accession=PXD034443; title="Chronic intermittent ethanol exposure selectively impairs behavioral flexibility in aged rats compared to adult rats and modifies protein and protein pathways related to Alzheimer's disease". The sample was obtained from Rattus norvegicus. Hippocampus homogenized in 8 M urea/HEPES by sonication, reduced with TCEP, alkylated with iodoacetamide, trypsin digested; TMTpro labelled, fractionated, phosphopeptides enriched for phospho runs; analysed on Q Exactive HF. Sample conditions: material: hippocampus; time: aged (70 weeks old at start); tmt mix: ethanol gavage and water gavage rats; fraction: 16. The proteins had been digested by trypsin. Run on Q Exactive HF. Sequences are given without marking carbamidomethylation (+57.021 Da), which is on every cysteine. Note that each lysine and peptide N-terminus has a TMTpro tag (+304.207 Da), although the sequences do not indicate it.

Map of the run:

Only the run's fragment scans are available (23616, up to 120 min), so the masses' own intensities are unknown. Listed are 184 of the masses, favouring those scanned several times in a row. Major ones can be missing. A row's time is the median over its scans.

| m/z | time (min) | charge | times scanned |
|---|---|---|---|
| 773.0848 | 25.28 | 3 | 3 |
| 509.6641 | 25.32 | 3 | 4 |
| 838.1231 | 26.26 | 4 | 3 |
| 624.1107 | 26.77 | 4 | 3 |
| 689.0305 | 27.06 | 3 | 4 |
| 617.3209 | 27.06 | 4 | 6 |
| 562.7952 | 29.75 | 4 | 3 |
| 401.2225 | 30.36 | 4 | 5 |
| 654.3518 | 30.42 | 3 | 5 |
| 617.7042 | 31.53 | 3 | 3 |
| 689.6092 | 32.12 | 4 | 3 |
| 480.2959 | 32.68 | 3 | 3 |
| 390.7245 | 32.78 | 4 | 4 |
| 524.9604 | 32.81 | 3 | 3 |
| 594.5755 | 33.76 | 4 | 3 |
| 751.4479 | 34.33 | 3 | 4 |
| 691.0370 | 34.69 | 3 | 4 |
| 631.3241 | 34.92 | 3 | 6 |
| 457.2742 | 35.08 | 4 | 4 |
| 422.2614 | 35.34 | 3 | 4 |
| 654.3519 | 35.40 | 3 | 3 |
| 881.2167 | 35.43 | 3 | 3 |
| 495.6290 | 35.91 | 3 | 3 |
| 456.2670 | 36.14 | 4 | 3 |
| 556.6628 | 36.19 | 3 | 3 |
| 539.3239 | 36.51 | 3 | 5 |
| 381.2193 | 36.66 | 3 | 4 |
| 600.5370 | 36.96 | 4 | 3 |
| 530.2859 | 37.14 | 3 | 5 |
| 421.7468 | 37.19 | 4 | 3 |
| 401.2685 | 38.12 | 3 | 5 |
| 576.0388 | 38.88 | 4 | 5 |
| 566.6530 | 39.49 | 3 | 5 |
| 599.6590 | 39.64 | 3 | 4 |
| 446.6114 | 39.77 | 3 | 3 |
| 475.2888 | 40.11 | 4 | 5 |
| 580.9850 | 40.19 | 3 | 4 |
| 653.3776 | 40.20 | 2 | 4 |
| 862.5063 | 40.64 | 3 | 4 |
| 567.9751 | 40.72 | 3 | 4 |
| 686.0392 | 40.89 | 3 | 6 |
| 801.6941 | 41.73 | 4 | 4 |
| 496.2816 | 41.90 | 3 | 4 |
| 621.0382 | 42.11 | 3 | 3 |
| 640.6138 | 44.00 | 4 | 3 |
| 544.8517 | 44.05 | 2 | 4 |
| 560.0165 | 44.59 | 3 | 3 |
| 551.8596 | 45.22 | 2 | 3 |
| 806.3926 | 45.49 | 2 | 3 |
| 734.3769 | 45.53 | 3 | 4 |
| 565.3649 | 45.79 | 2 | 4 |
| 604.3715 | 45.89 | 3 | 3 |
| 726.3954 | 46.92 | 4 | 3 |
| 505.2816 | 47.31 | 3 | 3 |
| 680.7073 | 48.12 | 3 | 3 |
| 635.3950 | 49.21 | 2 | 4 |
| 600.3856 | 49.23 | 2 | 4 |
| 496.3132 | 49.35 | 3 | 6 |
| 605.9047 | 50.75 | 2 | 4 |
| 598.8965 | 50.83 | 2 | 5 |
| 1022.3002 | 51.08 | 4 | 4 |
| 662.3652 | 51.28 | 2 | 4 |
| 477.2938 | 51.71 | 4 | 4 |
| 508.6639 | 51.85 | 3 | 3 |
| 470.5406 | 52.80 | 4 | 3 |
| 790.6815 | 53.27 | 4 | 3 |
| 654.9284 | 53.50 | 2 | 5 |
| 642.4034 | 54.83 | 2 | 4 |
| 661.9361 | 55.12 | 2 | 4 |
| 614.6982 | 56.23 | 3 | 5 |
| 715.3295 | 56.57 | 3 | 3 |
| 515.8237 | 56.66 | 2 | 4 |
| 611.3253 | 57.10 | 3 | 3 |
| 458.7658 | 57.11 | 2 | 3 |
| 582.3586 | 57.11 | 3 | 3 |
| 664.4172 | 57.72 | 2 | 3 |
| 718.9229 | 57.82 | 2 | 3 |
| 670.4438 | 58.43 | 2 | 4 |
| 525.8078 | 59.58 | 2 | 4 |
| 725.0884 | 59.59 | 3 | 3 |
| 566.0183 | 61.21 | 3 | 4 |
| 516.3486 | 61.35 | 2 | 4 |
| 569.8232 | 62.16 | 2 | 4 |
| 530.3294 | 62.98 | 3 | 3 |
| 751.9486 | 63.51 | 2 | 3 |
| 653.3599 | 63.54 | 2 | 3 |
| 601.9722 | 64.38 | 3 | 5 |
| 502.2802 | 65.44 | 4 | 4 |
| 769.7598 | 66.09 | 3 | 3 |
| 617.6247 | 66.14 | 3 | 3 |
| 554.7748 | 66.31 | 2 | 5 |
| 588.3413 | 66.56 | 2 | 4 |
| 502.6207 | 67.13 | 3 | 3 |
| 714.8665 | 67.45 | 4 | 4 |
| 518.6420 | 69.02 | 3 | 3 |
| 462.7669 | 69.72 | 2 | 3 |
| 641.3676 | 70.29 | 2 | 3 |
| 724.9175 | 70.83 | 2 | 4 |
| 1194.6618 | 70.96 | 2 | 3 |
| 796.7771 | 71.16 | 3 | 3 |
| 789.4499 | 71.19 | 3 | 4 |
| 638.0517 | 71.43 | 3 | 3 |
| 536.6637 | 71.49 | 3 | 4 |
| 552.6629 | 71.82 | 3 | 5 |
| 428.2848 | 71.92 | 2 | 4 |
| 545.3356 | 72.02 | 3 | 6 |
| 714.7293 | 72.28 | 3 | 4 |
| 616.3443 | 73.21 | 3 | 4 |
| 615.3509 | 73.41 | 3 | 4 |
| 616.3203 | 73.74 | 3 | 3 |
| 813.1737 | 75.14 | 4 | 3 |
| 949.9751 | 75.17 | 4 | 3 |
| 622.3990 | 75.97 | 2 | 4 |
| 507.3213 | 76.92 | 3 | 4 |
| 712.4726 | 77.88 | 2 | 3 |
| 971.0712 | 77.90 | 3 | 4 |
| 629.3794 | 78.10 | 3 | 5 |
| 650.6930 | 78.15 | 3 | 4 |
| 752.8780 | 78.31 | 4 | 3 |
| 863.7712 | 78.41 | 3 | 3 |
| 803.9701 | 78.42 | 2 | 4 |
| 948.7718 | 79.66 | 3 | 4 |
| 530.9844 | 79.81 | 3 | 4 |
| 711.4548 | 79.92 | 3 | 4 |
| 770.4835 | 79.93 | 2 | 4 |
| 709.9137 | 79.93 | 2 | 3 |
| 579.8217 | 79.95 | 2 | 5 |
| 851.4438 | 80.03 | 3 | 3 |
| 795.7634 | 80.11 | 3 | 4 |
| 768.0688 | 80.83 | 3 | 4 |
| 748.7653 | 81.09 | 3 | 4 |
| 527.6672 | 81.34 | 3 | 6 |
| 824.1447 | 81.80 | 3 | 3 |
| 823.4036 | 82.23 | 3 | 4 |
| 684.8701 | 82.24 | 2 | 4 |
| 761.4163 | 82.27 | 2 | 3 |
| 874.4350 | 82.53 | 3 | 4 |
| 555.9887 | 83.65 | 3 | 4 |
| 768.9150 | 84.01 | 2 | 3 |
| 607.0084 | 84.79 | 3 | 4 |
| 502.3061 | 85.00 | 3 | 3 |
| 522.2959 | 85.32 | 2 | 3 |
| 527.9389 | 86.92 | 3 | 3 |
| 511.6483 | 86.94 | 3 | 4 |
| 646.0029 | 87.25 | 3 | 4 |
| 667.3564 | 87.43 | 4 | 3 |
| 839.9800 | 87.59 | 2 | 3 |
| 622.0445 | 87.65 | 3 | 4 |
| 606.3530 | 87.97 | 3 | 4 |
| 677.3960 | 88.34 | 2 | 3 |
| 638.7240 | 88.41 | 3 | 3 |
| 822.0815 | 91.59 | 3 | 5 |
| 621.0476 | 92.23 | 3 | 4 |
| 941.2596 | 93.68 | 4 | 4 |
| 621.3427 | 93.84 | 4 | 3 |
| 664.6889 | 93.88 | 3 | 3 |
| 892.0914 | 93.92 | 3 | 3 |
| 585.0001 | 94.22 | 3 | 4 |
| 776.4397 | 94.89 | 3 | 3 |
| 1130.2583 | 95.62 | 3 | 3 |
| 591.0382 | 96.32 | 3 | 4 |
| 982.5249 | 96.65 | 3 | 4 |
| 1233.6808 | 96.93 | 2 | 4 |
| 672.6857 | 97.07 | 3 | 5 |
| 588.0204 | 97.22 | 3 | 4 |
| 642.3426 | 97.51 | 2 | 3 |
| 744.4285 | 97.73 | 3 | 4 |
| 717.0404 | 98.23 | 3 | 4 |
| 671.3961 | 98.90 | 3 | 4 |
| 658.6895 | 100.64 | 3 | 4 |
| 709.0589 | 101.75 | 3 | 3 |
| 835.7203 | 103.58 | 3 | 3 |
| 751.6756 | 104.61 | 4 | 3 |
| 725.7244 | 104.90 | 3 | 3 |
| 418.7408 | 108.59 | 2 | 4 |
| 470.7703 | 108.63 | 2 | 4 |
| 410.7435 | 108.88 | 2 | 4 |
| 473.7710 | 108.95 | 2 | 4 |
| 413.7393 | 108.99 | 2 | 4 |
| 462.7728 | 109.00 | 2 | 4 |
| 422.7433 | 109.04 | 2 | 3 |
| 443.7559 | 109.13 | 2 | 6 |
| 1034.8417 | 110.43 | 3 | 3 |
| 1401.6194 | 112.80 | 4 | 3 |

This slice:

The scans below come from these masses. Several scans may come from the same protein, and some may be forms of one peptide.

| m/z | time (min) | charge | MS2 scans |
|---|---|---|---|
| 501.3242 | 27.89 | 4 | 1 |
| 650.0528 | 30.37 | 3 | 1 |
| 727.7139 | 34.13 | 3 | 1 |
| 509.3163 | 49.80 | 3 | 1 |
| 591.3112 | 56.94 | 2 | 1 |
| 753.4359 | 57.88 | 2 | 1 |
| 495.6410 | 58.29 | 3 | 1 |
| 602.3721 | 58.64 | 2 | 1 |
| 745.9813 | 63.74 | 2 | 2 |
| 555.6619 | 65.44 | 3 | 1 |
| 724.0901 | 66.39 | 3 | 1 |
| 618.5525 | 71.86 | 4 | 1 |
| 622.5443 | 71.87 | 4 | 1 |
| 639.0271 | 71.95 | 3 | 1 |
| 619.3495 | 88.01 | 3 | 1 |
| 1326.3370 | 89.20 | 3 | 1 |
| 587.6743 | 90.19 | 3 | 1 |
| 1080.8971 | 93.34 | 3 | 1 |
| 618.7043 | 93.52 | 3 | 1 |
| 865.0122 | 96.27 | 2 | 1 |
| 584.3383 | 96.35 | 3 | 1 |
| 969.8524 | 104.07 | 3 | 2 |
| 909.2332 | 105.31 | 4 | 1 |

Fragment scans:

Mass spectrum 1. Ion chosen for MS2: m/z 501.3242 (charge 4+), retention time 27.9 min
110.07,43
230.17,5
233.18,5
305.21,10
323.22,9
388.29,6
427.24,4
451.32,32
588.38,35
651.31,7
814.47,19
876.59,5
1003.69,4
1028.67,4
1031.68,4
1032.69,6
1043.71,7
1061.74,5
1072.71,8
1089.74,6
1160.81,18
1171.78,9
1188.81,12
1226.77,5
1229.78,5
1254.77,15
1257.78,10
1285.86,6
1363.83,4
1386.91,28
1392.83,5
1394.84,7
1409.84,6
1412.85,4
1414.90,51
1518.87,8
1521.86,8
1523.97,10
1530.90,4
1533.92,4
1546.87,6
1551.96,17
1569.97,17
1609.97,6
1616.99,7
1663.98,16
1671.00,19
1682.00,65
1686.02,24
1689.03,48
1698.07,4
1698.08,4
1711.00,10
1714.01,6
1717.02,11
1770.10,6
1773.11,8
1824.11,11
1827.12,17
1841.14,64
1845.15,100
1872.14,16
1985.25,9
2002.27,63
Interpreted peaks: 451.32 y1; 588.38 y2; 814.47 y4; 1089.74 b4; 1188.81 b5; 1285.86 b6; 1414.90 b7; 1551.96 b8; 876.59 b2-NH3; 1072.71 b4-NH3; 1171.78 b5-NH3; 1061.74 a4; 1160.81 a5; 1386.91 a7; 1523.97 a8; 2002.27 precursor; 110.07 H immonium; 305.21 whole tag
What it could be:
1) KRPVVPEHK, near certain, 99%
Source protein: RCG36219 (Zc3h12b, A6IQ32)

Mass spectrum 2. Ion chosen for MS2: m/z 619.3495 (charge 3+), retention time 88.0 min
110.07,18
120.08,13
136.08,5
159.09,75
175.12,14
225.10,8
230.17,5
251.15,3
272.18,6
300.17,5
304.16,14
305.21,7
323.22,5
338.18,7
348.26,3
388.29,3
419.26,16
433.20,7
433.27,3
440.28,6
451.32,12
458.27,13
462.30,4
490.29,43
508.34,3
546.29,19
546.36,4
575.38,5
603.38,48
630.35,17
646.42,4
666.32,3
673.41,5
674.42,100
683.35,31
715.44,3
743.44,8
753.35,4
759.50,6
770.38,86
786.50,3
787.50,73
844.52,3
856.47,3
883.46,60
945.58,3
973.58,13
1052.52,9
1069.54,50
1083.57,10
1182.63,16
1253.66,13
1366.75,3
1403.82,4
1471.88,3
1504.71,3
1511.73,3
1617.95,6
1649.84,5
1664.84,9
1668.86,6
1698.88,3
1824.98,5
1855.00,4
Interpreted peaks: 175.12 y1; 304.16 y2; 433.20 y3; 546.29 y4; 683.35 y5; 770.38 y6; 883.46 y7; 1069.54 y8; 1182.63 y9; 1253.66 y10; 1366.75 y11; 419.26 b1; 490.29 b2; 603.38 b3; 674.42 b4; 787.50 b5; 973.58 b6; 666.32 y5-NH3; 753.35 y6-NH3; 1052.52 y8-NH3; 462.30 a2; 575.38 a3; 646.42 a4; 759.50 a5; 945.58 a6; 225.10 internal SH; 251.15 internal HL; 272.18 internal LW-CO; 300.17 internal LW; 338.18 internal LSH; 110.07 H immonium; 159.09 W immonium; 305.21 whole tag
What it could be:
1) NALALWLSHLEER, near certain, 99%
Source protein: Sterile alpha motif domain containing 4B (Samd4b, A0A1W2Q6J6)

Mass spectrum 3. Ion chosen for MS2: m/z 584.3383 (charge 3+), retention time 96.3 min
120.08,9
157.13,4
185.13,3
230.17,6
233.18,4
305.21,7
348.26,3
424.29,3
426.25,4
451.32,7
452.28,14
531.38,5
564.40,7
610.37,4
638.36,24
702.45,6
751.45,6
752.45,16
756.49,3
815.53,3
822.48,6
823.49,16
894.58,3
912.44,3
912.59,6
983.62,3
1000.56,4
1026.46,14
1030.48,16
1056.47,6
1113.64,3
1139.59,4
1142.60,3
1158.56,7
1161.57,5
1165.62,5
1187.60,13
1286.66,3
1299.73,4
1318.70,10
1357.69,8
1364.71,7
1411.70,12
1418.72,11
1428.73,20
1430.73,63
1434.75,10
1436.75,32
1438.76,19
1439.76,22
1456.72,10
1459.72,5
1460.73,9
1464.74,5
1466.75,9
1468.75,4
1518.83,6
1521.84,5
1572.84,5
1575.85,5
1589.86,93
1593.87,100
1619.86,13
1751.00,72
Interpreted peaks: 451.32 y1; 564.40 y2; 1000.56 y6; 1113.64 y7; 1299.73 y8; 452.28 b1; 638.36 b2; 751.45 b3; 822.48 b4; 1187.60 b7; 424.29 a1; 610.37 a2; 1751.00 precursor; 120.08 F immonium; 305.21 whole tag
What it could be:
1) FWLAVEDLK + a sodium ion in place of a proton (+21.982 Da) (site open), toss-up, 40%
2) another sequence or form, toss-up, 60%
Source protein: Regulator of G-protein signaling 7 (Rgs7, P49803), if the peptide is right

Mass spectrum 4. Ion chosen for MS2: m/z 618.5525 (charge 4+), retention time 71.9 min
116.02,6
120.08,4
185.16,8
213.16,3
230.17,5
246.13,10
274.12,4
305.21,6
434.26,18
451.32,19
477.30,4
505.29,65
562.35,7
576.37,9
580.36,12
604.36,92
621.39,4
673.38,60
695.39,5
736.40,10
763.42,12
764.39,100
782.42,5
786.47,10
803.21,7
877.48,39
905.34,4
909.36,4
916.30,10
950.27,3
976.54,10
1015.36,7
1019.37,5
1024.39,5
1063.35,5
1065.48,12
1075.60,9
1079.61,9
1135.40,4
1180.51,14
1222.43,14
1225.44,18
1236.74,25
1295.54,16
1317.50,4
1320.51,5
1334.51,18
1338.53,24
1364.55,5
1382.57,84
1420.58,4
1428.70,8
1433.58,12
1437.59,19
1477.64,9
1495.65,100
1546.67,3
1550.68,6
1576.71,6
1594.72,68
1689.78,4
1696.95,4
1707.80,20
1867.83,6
Interpreted peaks: 451.32 y1; 580.36 y2; 695.39 y3; 782.42 y4; 1180.51 y7; 1295.54 y8; 1382.57 y9; 1495.65 y10; 1594.72 y11; 1707.80 y12; 1867.83 y13; 434.26 b1; 505.29 b2; 604.36 b3; 764.39 b4; 877.48 b5; 976.54 b6; 1428.70 b10; 1689.78 b12; 562.35 y2-H2O; 1364.55 y9-H2O; 1477.64 y10-H2O; 1576.71 y11-H2O; 477.30 a2; 576.37 a3; 736.40 a4; 185.16 internal IV-CO; 213.16 internal IV; 246.13 internal CI-CO; 274.12 internal CI; 305.21 whole tag
What it could be:
1) EAVCIVLSDDTCSDEK, carrying a sodium ion in place of a proton (+21.982 Da) at an undetermined site, very likely, 90%
Source protein: Transitional endoplasmic reticulum ATPase (Vcp, P46462)

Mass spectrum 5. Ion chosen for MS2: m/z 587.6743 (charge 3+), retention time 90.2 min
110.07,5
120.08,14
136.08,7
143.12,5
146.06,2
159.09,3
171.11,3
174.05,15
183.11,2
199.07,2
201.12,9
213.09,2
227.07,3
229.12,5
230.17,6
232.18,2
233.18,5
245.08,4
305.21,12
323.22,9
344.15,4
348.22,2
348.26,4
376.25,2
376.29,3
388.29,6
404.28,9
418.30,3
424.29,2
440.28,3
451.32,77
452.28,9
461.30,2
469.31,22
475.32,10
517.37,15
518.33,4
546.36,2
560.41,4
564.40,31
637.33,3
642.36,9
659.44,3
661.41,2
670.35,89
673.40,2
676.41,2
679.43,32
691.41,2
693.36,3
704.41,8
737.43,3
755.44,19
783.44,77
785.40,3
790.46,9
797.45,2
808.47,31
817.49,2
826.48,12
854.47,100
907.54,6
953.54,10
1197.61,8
Interpreted peaks: 451.32 y1; 564.40 y2; 679.43 y3; 808.47 y4; 907.54 y5; 452.28 b1; 670.35 b2; 783.44 b3; 854.47 b4; 953.54 b5; 1197.61 b7; 661.41 y3-H2O; 790.46 y4-H2O; 424.29 a1; 642.36 a2; 755.44 a3; 826.48 a4; 143.12 internal AV-CO; 171.11 internal AV; 201.12 internal VE-CO; 227.07 internal ED-H2O; 229.12 internal VE; 245.08 internal ED; 344.15 internal VED; 120.08 F immonium; 159.09 W immonium; 305.21 whole tag
What it could be:
1) FW[+31.9898]LAVEDLK, very likely, 90%
Source protein: Regulator of G-protein signaling 7 (Rgs7, P49803)

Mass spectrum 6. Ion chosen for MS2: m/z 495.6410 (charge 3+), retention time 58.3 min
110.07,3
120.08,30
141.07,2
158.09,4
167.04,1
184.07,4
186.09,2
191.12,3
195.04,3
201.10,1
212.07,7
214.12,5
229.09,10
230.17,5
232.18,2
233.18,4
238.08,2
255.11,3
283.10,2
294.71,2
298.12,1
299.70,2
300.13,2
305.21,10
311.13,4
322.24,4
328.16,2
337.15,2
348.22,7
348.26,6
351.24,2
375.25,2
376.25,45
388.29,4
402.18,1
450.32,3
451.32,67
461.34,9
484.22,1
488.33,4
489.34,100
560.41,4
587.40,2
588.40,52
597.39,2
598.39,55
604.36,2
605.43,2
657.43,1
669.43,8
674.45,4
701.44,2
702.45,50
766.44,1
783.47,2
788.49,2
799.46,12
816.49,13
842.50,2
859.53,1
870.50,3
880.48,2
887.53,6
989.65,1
Interpreted peaks: 451.32 y1; 598.39 y2; 299.70 y2++; 669.43 y3; 783.47 y4; 376.25 b1; 489.34 b2; 588.40 b3; 702.45 b4; 816.49 b5; 887.53 b6; 766.44 y4-NH3; 880.48 y5-NH3; 799.46 b5-NH3; 870.50 b6-NH3; 348.26 a1; 461.34 a2; 560.41 a3; 674.45 a4; 788.49 a5; 859.53 a6; 158.09 internal NA-CO; 186.09 internal NA; 201.10 internal NN-CO; 214.12 internal VN; 229.09 internal NN; 300.13 internal NNA; 328.16 internal VNN; 120.08 F immonium; 305.21 whole tag
What it could be:
1) AIVNNAFK, near certain, 99%
Source protein: Acyl-coenzyme A thioesterase 11 (Acot11, F1LX28)

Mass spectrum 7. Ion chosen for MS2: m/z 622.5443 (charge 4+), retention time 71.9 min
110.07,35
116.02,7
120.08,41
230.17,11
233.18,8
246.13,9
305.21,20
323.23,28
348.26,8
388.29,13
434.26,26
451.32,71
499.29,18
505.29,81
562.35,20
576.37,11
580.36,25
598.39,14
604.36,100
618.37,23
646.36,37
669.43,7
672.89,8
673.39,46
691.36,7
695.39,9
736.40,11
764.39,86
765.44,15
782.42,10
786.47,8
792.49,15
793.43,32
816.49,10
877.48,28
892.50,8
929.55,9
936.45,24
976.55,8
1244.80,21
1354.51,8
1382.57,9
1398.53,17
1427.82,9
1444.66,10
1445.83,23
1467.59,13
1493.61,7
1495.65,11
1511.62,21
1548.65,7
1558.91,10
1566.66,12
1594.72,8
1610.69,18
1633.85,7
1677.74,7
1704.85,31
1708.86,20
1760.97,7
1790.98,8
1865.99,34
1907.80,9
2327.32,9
Compared with scan 4, the neutral mass is about 15.97 Da heavier. The peaks in common include scan 4's b3, b4, b5, b6, y1, y2, y3 and y4. Moved by the same mass: that scan's b10 to 1444.66, y9 to 1398.53, y10 to 1511.62, y11 to 1610.69.
Interpreted peaks: 451.32 y1; 580.36 y2; 695.39 y3; 782.42 y4; 1398.53 y9; 1511.62 y10; 1610.69 y11; 434.26 b1; 505.29 b2; 604.36 b3; 764.39 b4; 877.48 b5; 976.55 b6; 1444.66 b10; 1907.80 b14; 562.35 y2-H2O; 1493.61 y10-H2O; 576.37 a3; 736.40 a4; 305.21 whole tag
What it could be:
1) EAVCIVLSDDTCSDEK, carrying a calcium ion in place of two protons (+37.947 Da) at an undetermined site, very likely, 90%
Source protein: Transitional endoplasmic reticulum ATPase (Vcp, P46462)

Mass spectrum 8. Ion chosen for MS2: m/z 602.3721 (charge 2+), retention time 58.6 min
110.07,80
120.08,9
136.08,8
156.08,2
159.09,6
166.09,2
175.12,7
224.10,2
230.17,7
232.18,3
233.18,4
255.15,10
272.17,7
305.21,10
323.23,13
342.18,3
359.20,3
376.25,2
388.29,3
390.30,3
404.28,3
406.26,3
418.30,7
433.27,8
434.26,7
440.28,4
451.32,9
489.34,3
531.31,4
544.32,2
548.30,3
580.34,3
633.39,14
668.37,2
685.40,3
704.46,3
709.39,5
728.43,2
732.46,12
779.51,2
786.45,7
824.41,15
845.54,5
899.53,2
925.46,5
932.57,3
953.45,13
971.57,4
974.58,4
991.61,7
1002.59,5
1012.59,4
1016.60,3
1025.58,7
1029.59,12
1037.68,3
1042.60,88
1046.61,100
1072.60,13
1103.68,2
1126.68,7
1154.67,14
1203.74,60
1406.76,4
Interpreted peaks: 175.12 y1; 272.17 y2; 359.20 y3; 685.40 y6; 786.45 y7; 418.30 b1; 633.39 b3; 732.46 b4; 845.54 b5; 932.57 b6; 255.15 y2-NH3; 342.18 y3-NH3; 668.37 y6-NH3; 390.30 a1; 704.46 a4; 1203.74 precursor; 305.21 whole tag
What it could be:
1) LTNVLSPR, very likely, 90%
Source protein: Rho guanine nucleotide exchange factor 17 (Arhgef17, A0A0G2JXT9)

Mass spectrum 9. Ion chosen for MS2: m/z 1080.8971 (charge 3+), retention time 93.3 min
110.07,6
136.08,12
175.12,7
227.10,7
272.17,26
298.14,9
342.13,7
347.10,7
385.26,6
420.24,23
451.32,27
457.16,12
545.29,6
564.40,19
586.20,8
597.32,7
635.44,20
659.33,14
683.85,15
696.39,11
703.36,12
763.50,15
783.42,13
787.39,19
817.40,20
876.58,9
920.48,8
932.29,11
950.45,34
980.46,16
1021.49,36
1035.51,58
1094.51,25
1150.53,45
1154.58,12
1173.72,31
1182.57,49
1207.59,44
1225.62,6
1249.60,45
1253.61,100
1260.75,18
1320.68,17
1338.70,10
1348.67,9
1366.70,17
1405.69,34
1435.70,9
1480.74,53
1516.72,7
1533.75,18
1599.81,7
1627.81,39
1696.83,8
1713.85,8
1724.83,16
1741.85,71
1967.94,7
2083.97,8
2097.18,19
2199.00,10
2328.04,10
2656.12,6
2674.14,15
Interpreted peaks: 451.32 y1; 564.40 y2; 635.44 y3; 763.50 y4; 876.58 y5; 1173.72 y8; 1260.75 y9; 420.24 b1; 703.36 b4; 817.40 b5; 980.46 b6; 1094.51 b7; 1207.59 b8; 1320.68 b9; 1435.70 b10; 298.14 internal PEA; 136.08 Y immonium
What it could be:
1) DPGENYNLLDSTEEVSPEALQALK, near certain, 99%
Source protein: Arylsulfatase A (Arsa, F7FF93)
Probable co-eluting peptide: YEVSHDFAINFNPEDDECEGIQGVVEAYQNCLPR, 4+, precursor 1080.50. Ions: 175.12 y1; 272.17 y2; 385.26 y3; 545.29 y4; 597.32 b2; 659.33 y5; 696.39 b3; 783.42 b4; 787.39 y6; 920.48 b5; 950.45 y7; 1021.49 y8; 1035.51 b6; 1150.53 y9; 1182.57 b7; 1249.60 y10; 1253.61 b8; 1348.67 y11; 1366.70 b9; 1405.69 y12; 1480.74 b10; 1533.75 y13; 1627.81 b11; 1741.85 b12; 1967.94 b14

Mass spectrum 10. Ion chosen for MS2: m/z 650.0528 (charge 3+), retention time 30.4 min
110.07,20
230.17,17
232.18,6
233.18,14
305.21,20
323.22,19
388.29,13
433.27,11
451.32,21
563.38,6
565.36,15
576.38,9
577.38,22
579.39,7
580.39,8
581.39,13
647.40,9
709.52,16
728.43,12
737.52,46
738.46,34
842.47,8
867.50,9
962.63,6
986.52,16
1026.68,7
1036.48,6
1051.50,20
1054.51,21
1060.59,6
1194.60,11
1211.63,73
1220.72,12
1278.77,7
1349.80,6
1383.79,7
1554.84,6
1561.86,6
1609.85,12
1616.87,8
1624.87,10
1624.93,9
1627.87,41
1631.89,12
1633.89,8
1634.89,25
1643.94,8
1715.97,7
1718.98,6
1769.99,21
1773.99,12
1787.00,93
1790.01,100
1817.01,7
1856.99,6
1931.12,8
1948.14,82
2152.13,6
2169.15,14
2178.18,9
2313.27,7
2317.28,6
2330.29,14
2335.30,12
Interpreted peaks: 451.32 y1; 565.36 y2; 728.43 y3; 842.47 y4; 986.52 y6; 1211.63 y8; 737.52 b1; 962.63 b3; 1220.72 b6; 1383.79 b7; 1194.60 y8-NH3; 709.52 a1; 1948.14 precursor; 305.21 whole tag
What it could be:
1) KPQGSNYNK, near certain, 99%
Source protein: PNMA family member 8A (Pnma8a, A0ABK0LV36)

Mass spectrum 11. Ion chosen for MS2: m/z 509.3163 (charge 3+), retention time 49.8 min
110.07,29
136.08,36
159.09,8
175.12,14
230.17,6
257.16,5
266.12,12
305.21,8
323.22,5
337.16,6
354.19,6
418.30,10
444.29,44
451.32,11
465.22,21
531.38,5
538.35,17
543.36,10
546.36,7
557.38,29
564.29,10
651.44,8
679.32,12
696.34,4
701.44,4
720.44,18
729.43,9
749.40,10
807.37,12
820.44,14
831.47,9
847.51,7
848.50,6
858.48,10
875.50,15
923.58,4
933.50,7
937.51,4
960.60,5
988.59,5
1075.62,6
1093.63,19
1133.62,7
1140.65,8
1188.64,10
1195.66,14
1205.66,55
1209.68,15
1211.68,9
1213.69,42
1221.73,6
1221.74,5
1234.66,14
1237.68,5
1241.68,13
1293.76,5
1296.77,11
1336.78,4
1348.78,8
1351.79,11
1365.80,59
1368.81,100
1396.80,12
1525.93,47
Interpreted peaks: 451.32 y1; 538.35 y2; 651.44 y3; 875.50 b4; 988.59 b5; 1075.62 b6; 543.36 b2-NH3; 729.43 b3-NH3; 858.48 b4-NH3; 847.51 a4; 960.60 a5; 1525.93 precursor; 159.09 W immonium; 305.21 whole tag
What it could be:
1) RVWELSK, very likely, 90%
Source protein: Antithrombin-III (rCG_45963, A6ID68)

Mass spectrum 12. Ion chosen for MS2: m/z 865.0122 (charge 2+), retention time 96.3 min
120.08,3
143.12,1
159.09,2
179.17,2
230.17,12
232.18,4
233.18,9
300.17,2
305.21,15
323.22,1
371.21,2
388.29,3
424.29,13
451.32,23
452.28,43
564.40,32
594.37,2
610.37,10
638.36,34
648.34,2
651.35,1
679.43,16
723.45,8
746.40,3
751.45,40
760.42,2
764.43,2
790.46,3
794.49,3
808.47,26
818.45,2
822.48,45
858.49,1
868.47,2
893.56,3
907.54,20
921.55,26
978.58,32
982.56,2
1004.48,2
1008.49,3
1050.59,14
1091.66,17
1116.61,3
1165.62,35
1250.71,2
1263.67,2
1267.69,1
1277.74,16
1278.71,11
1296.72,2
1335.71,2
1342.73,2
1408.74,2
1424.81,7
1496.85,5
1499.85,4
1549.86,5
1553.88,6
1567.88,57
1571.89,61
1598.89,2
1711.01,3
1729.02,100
Compared with scan 5, this peptide measures about 31.99 Da lighter. Recurring here: scan 5's b1, y1, y2, y3, y4 and y5. Shifted by that mass: that scan's b2 to 638.36, b3 to 751.45, b4 to 822.48, b5 to 921.55, b7 to 1165.62.
Interpreted peaks: 451.32 y1; 564.40 y2; 679.43 y3; 808.47 y4; 907.54 y5; 978.58 y6; 1091.66 y7; 1277.74 y8; 452.28 b1; 638.36 b2; 751.45 b3; 822.48 b4; 921.55 b5; 1050.59 b6; 1165.62 b7; 1278.71 b8; 790.46 y4-H2O; 424.29 a1; 610.37 a2; 723.45 a3; 794.49 a4; 893.56 a5; 1250.71 a8; 1729.02 precursor; 300.17 internal WL; 371.21 internal WLA; 120.08 F immonium; 159.09 W immonium; 305.21 whole tag
What it could be:
1) FWLAVEDLK, near certain, 99%
Source protein: Regulator of G-protein signaling 7 (Rgs7, P49803)

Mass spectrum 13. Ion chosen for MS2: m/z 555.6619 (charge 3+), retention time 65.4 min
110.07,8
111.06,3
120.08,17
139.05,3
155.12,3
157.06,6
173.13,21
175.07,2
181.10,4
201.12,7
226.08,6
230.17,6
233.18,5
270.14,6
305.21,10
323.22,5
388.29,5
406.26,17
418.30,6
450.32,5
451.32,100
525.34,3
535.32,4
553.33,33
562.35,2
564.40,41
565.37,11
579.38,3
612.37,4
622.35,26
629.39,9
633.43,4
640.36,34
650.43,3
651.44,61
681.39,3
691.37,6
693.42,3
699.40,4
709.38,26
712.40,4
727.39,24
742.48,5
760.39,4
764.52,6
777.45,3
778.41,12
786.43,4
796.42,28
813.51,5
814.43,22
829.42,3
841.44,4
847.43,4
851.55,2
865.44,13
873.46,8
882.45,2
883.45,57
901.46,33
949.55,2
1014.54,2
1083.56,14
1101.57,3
Interpreted peaks: 451.32 y1; 564.40 y2; 651.44 y3; 764.52 y4; 851.55 y5; 406.26 b1; 553.33 b2; 640.36 b3; 727.39 b4; 814.43 b5; 901.46 b6; 1014.54 b7; 1101.57 b8; 633.43 y3-H2O; 535.32 b2-H2O; 622.35 b3-H2O; 709.38 b4-H2O; 796.42 b5-H2O; 883.45 b6-H2O; 1083.56 b8-H2O; 525.34 a2; 612.37 a3; 699.40 a4; 786.43 a5; 873.46 a6; 157.06 internal SS-H2O; 173.13 internal SL-CO; 175.07 internal SS; 201.12 internal SL; 120.08 F immonium; 305.21 whole tag
What it could be:
1) TFSSSSLSLK, near certain, 99%
Source protein: Contactin-2 (Cntn2, P22063)

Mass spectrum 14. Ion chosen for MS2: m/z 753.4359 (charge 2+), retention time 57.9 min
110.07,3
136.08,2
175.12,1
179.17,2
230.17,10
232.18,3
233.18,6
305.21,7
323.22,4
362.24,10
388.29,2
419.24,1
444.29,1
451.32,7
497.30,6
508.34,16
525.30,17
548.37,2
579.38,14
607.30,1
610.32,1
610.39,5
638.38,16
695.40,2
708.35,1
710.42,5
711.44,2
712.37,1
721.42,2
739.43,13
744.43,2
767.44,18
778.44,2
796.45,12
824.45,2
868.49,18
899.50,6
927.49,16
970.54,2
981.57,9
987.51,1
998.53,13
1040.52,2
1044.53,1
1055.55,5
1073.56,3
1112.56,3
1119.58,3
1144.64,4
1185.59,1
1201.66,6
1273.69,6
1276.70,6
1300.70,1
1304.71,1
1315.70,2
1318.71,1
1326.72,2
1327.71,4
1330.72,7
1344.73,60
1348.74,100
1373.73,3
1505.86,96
Interpreted peaks: 451.32 y1; 508.34 y2; 579.38 y3; 710.42 y4; 767.44 y5; 868.49 y6; 981.57 y7; 1144.64 y8; 362.24 b1; 525.30 b2; 638.38 b3; 739.43 b4; 796.45 b5; 927.49 b6; 998.53 b7; 1055.55 b8; 721.42 b4-H2O; 778.44 b5-H2O; 497.30 a2; 610.39 a3; 711.44 a4; 899.50 a6; 970.54 a7; 744.43 precursor-H2O++; 1505.86 precursor; 136.08 Y immonium; 305.21 whole tag
What it could be:
1) GYLTGMAGK, near certain, 99%
Source protein: Arylsulfatase A (Arsa, F7FF93)

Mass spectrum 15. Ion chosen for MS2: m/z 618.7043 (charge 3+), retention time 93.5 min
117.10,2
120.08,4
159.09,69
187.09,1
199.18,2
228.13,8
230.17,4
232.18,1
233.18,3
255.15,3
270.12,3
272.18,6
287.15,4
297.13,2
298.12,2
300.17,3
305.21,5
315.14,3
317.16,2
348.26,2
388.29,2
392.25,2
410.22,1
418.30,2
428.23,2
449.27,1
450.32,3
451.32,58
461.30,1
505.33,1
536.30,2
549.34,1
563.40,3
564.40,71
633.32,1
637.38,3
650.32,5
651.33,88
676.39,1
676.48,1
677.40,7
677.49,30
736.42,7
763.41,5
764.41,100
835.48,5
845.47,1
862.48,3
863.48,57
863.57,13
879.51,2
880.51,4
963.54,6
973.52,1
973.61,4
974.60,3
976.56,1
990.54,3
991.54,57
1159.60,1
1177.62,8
Interpreted peaks: 451.32 y1; 564.40 y2; 677.49 y3; 863.57 y4; 392.25 b1; 449.27 b2; 536.30 b3; 651.33 b4; 764.41 b5; 863.48 b6; 991.54 b7; 1177.62 b8; 974.60 y5-NH3; 633.32 b4-H2O; 845.47 b6-H2O; 973.52 b7-H2O; 1159.60 b8-H2O; 736.42 a5; 835.48 a6; 963.54 a7; 228.13 internal VQ; 272.18 internal WL-CO; 287.15 internal QW-CO; 300.17 internal WL; 315.14 internal QW; 428.23 internal QWL; 159.09 W immonium; 305.21 whole tag
What it could be:
1) SGSDIVQWLIK, near certain, 99%
Source protein: Regulator of G-protein signaling 7 (Rgs7, P49803)

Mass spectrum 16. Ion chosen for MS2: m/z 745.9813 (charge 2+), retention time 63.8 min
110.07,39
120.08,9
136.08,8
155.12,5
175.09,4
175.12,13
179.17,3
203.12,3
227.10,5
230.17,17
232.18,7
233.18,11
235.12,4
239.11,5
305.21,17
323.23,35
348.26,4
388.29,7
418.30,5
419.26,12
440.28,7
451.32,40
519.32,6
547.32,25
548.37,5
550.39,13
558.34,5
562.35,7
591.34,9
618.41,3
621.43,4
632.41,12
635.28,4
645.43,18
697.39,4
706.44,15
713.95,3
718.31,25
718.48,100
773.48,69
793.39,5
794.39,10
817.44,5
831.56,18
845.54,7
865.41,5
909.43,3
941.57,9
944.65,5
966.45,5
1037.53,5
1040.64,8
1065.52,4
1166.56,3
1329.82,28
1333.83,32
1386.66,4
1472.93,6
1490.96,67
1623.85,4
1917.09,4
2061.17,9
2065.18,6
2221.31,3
Interpreted peaks: 451.32 y1; 550.39 y2; 621.43 y3; 718.48 y4; 831.56 y5; 944.65 y6; 419.26 b1; 547.32 b2; 773.48 b4; 941.57 b6; 1040.64 b7; 519.32 a2; 632.41 a3; 1490.96 precursor; 305.21 whole tag
What it could be:
1) NQLLPAVK, near certain, 99%
Source protein: CCR4-NOT transcription complex subunit 10 (Cnot10, Q5XIA4)

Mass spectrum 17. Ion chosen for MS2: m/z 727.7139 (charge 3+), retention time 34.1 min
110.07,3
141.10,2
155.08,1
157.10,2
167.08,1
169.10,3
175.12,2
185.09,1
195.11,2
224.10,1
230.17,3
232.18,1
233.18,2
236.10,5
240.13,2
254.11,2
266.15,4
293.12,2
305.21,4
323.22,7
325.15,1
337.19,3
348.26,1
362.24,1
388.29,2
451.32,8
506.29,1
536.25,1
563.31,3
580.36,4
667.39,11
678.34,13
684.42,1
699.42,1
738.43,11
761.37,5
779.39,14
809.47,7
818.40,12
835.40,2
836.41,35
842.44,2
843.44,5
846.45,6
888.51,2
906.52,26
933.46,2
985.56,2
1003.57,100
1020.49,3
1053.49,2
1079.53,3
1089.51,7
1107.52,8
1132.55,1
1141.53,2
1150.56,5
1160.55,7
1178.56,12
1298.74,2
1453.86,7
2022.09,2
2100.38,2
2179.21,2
Interpreted peaks: 451.32 y1; 580.36 y2; 667.39 y3; 738.43 y4; 809.47 y5; 906.52 y6; 1003.57 y7; 362.24 b1; 506.29 b3; 563.31 b4; 678.34 b5; 779.39 b6; 836.41 b7; 933.46 b8; 1020.49 b9; 1107.52 b10; 1178.56 b11; 888.51 y6-H2O; 985.56 y7-H2O; 761.37 b6-H2O; 818.40 b7-H2O; 1089.51 b10-H2O; 1160.55 b11-H2O; 1079.53 a10; 1150.56 a11; 141.10 internal AP-CO; 155.08 internal GP; 157.10 internal PS-CO; 167.08 internal PS-H2O; 169.10 internal AP; 185.09 internal PS; 195.11 internal PP; 240.13 internal PAA; 266.15 internal APP; 337.19 internal APPA; 305.21 whole tag
What it could be:
1) GSGGDTGPSSAPPAASEK, near certain, 99%
Source protein: Pannexin-2 (Panx2, P60571)

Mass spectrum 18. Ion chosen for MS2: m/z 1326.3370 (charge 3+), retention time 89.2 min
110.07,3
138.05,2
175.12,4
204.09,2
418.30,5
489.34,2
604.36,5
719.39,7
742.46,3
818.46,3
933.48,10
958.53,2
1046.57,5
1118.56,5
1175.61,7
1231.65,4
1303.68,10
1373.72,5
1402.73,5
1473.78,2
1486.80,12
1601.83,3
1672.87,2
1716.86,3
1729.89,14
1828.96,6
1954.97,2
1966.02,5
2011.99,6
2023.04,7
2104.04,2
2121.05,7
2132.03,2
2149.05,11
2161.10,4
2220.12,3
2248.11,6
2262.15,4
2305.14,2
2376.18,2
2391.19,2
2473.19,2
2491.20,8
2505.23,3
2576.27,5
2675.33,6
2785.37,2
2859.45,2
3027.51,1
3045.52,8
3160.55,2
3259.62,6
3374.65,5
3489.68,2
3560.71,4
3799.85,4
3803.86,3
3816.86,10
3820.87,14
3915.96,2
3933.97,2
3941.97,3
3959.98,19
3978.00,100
Interpreted peaks: 175.12 y1; 742.46 y7; 958.53 y9; 1118.56 y10; 1231.65 y11; 1373.72 y13; 1486.80 y14; 1601.83 y15; 1672.87 y16; 1729.89 y17; 1828.96 y18; 1966.02 y19; 2023.04 y20; 418.30 b1; 489.34 b2; 604.36 b3; 719.39 b4; 818.46 b5; 933.48 b6; 1046.57 b7; 1175.61 b8; 1303.68 b9; 1402.73 b10; 1473.78 b11; 1716.86 b13; 1954.97 b15; 2011.99 b16; 2149.05 b17; 2248.11 b18; 2305.14 b19; 2376.18 b20; 2491.20 b21; 2675.33 b23; 2859.45 b25; 2785.37 y27-NH3; 3027.51 y29-NH3; 2132.03 b17-NH3; 2473.19 b21-H2O; 2121.05 a17; 2220.12 a18; 110.07 H immonium
What it could be:
1) LADDVDLEQVANETHGHVGADLAALCSEAALQAIR, near certain, 99%
Source protein: Transitional endoplasmic reticulum ATPase (Vcp, P46462)

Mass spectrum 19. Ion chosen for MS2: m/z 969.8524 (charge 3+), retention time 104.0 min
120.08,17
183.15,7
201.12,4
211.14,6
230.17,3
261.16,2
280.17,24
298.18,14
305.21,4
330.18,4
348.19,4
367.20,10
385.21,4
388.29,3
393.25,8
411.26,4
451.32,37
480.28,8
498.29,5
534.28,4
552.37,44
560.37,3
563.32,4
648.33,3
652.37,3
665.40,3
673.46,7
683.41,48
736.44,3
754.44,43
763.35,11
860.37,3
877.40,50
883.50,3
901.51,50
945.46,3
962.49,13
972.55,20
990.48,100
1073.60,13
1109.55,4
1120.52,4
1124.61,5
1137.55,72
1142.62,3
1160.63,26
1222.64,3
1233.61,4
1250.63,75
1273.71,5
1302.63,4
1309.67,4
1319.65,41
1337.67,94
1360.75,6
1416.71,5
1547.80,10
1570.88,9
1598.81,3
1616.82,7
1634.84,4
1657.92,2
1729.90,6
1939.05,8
Interpreted peaks: 451.32 y1; 552.37 y2; 683.41 y3; 754.44 y4; 901.51 y5; 972.55 y6; 1073.60 y7; 1160.63 y8; 1273.71 y9; 1360.75 y10; 1570.88 y12; 1657.92 y13; 534.28 b2; 648.33 b3; 763.35 b4; 877.40 b5; 990.48 b6; 1137.55 b7; 1250.63 b8; 1337.67 b9; 1547.80 b11; 1634.84 b12; 665.40 y3-H2O; 736.44 y4-H2O; 883.50 y5-H2O; 1142.62 y8-H2O; 860.37 b5-NH3; 1120.52 b7-NH3; 1233.61 b8-NH3; 1319.65 b9-H2O; 1416.71 b10-H2O; 1616.82 b12-H2O; 1729.90 b13-H2O; 962.49 a6; 1109.55 a7; 1222.64 a8; 1309.67 a9; 183.15 internal PL-CO; 201.12 internal LS; 211.14 internal PL; 261.16 internal IF; 280.17 internal LSP-H2O; 298.18 internal LSP; 330.18 internal FLS-H2O; 348.19 internal FLS; 385.21 internal SPLS; 411.26 internal LSPL; 498.29 internal PLSIS; 120.08 F immonium; 305.21 whole tag
What it could be:
1) NDNDNIFLSPLSISTAFAMTK, near certain, 99%
Source protein: Antithrombin-III (rCG_45963, A6ID68)

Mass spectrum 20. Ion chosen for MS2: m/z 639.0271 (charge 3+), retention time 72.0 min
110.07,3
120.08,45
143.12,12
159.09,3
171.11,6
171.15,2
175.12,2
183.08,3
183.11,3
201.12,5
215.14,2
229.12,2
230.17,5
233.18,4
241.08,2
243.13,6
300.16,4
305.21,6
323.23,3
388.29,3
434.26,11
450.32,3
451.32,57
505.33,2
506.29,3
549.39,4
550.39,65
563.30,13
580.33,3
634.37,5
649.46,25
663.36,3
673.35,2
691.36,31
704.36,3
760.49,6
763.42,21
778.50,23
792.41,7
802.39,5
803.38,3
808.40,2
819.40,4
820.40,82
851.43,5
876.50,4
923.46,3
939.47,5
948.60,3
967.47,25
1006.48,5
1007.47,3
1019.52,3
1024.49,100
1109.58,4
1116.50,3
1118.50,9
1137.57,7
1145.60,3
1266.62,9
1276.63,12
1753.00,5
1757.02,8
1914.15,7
Interpreted peaks: 451.32 y1; 550.39 y2; 649.46 y3; 778.50 y4; 948.60 y6; 434.26 b1; 563.30 b2; 691.36 b3; 820.40 b4; 967.47 b5; 1024.49 b6; 1137.57 b7; 1266.62 b8; 760.49 y4-H2O; 673.35 b3-H2O; 802.39 b4-H2O; 803.38 b4-NH3; 1006.48 b6-H2O; 1007.47 b6-NH3; 663.36 a3; 792.41 a4; 939.47 a5; 1109.58 a7; 143.12 internal GI-CO; 171.11 internal GI; 201.12 internal EV-CO; 215.14 internal IE-CO; 229.12 internal EV; 243.13 internal IE; 300.16 internal GIE; 120.08 F immonium; 305.21 whole tag
What it could be:
1) EEQEFGIEVVK, near certain, 99%
Source protein: Protein cereblon (Crbn, Q56AP7)

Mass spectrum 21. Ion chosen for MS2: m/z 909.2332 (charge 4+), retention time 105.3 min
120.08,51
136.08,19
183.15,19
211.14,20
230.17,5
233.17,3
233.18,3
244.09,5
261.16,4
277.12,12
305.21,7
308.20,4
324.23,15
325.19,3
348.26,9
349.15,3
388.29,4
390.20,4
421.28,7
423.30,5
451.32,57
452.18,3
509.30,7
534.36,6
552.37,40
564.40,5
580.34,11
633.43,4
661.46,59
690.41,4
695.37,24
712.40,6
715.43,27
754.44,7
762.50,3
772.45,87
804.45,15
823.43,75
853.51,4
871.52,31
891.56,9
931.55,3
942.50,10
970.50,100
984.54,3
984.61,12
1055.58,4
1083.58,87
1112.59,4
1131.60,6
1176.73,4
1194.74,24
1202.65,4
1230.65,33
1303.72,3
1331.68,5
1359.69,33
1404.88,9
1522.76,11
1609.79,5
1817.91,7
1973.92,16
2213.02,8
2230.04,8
Interpreted peaks: 451.32 y1; 552.37 y2; 715.43 y3; 772.45 y4; 871.52 y5; 984.61 y6; 1194.74 y8; 1404.88 y10; 1202.65 y19++; 509.30 b2; 580.34 b3; 695.37 b4; 823.43 b5; 970.50 b6; 1083.58 b7; 1230.65 b8; 1359.69 b9; 1522.76 b10; 1609.79 b11; 1973.92 b14; 2230.04 b17; 754.44 y4-H2O; 853.51 y5-H2O; 1176.73 y8-H2O; 2213.02 b17-NH3; 942.50 a6; 1055.58 a7; 183.15 internal PL-CO; 211.14 internal PL; 233.17 internal FL-CO; 244.09 internal DQ; 261.16 internal FL; 277.12 internal FE; 308.20 internal PLP; 324.23 internal LPL; 349.15 internal YGQ; 390.20 internal LFE; 421.28 internal PLPL; 423.30 internal PLLV; 452.18 internal YSSN; 534.36 internal PLPLL; 633.43 internal PLPLLV; 120.08 F immonium; 136.08 Y immonium; 305.21 whole tag
What it could be:
1) GFADQFLFEYSSNYGQAPLPLLVGYTK, near certain, 99%
Source protein: Vitamin D-binding protein (Gc, P04276)

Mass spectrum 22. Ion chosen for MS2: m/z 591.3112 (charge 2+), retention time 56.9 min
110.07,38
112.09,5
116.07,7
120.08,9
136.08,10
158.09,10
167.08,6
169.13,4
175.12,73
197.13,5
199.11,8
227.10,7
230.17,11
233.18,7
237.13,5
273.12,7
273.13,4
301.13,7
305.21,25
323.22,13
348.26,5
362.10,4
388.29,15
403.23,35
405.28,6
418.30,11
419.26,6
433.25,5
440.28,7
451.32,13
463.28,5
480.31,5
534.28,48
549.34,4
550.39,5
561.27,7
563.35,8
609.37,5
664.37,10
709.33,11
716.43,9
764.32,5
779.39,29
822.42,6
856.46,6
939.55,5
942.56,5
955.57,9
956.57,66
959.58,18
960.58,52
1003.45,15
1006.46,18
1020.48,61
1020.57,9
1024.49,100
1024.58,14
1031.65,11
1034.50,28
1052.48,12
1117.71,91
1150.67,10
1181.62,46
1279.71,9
Interpreted peaks: 175.12 y1; 403.23 y3; 764.32 y6; 418.30 b1; 549.34 b2; 664.37 b3; 779.39 b4; 158.09 y1-NH3; 273.12 y2-NH3; 1181.62 precursor; 112.09 R-NH3 immonium; 305.21 whole tag
What it could be:
1) LMDDLDR, near certain, 98%
Source protein: Protein S100-A6 (S100a6, P05964)

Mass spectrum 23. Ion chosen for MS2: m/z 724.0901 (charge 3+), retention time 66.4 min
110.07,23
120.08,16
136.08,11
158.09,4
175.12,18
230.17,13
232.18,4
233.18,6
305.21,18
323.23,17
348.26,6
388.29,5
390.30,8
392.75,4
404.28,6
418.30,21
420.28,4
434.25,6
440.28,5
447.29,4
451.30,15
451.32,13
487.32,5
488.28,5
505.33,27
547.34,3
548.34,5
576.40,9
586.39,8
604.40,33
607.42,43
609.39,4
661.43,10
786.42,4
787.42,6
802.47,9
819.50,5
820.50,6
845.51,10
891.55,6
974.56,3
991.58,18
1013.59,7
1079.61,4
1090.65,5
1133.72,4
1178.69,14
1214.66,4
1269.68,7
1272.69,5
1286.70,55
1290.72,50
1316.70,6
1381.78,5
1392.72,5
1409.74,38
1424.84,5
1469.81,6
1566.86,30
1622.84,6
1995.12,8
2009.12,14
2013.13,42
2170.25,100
Interpreted peaks: 175.12 y1; 607.42 y2; 819.50 y4; 991.58 y6; 1090.65 y7; 1381.78 y10; 418.30 b1; 505.33 b2; 604.40 b3; 845.51 b6; 1079.61 b8; 158.09 y1-NH3; 802.47 y4-NH3; 487.32 b2-H2O; 586.39 b3-H2O; 974.56 b7-H2O; 390.30 a1; 576.40 a3; 120.08 F immonium; 305.21 whole tag; 820.50 y4 isotope
What it could be:
1) LSVPSGFSVTAPDKR isolated at M+1, near certain, 99%
Source protein: Anion exchange protein 2 (Slc4a2, P23347)

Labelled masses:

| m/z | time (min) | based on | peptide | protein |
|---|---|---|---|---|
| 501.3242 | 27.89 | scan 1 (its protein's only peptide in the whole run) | KRPVVPEHK | Zc3h12b (rests on one peptide) |
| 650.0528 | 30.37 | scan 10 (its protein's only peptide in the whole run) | KPQGSNYNK | Pnma8a (rests on one peptide) |
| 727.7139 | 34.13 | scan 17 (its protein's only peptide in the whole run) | GSGGDTGPSSAPPAASEK | Panx2 (rests on one peptide) |
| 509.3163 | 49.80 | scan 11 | RVWELSK | Antithrombin-III (A6ID68) |
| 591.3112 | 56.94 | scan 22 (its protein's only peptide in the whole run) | LMDDLDR | S100a6 (rests on one peptide) |
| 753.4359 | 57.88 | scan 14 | GYLTGMAGK | Arsa |
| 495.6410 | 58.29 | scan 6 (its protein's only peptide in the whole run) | AIVNNAFK | Acot11 (rests on one peptide) |
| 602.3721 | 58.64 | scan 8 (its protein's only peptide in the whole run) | LTNVLSPR | Arhgef17 (rests on one peptide) |
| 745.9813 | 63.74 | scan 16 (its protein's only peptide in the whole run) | NQLLPAVK | Cnot10 (rests on one peptide) |
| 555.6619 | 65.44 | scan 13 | TFSSSSLSLK | Cntn2 |
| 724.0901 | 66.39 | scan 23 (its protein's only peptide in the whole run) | LSVPSGFSVTAPDKR isolated at M+1 | Slc4a2 (rests on one peptide) |
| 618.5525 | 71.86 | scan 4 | EAVCIVLSDDTCSDEK with a sodium ion in place of a proton (+21.982 Da); the site is not settled | Vcp |
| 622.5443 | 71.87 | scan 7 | EAVCIVLSDDTCSDEK and a calcium ion in place of two protons (+37.947 Da), position not fixed by the fragments | Vcp |
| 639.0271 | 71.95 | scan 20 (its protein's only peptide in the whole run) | EEQEFGIEVVK | Crbn (rests on one peptide) |
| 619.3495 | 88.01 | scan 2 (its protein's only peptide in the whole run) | NALALWLSHLEER | Samd4b (rests on one peptide) |
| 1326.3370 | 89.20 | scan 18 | LADDVDLEQVANETHGHVGADLAALCSEAALQAIR | Vcp |
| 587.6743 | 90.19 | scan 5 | FW[+31.9898]LAVEDLK | Rgs7 |
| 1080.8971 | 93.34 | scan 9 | DPGENYNLLDSTEEVSPEALQALK | Arsa |
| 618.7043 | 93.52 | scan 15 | SGSDIVQWLIK | Rgs7 |
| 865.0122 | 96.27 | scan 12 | FWLAVEDLK | Rgs7 |
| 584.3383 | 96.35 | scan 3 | FWLAVEDLK and a sodium ion in place of a proton (+21.982 Da), position not fixed by the fragments (only a guess) | Rgs7, if the peptide is right |
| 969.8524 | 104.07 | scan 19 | NDNDNIFLSPLSISTAFAMTK | Antithrombin-III (A6ID68) |
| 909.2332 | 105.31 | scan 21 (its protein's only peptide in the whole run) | GFADQFLFEYSSNYGQAPLPLLVGYTK | Gc (rests on one peptide) |

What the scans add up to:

- Scans 4, 7 and 18: 2 peptides of Transitional endoplasmic reticulum ATPase (Vcp, P46462). These scans cover residues 66-81 and 390-424 of its 806 residues.
- Scans 5, 12 and 15: 2 peptides of Regulator of G-protein signaling 7 (Rgs7, P49803). These scans cover residues 58-68 and 362-370 of its 477 residues. Scan 3 may belong here too.
- Scans 9 and 14: 2 peptides of Arylsulfatase A (Arsa, F7FF93). These scans cover residues 115-123 and 434-457 of its 507 residues.
- Scans 11 and 19: 2 peptides of Antithrombin-III (rCG_45963, A6ID68). These scans cover residues 48-54 and 72-92 of its 433 residues.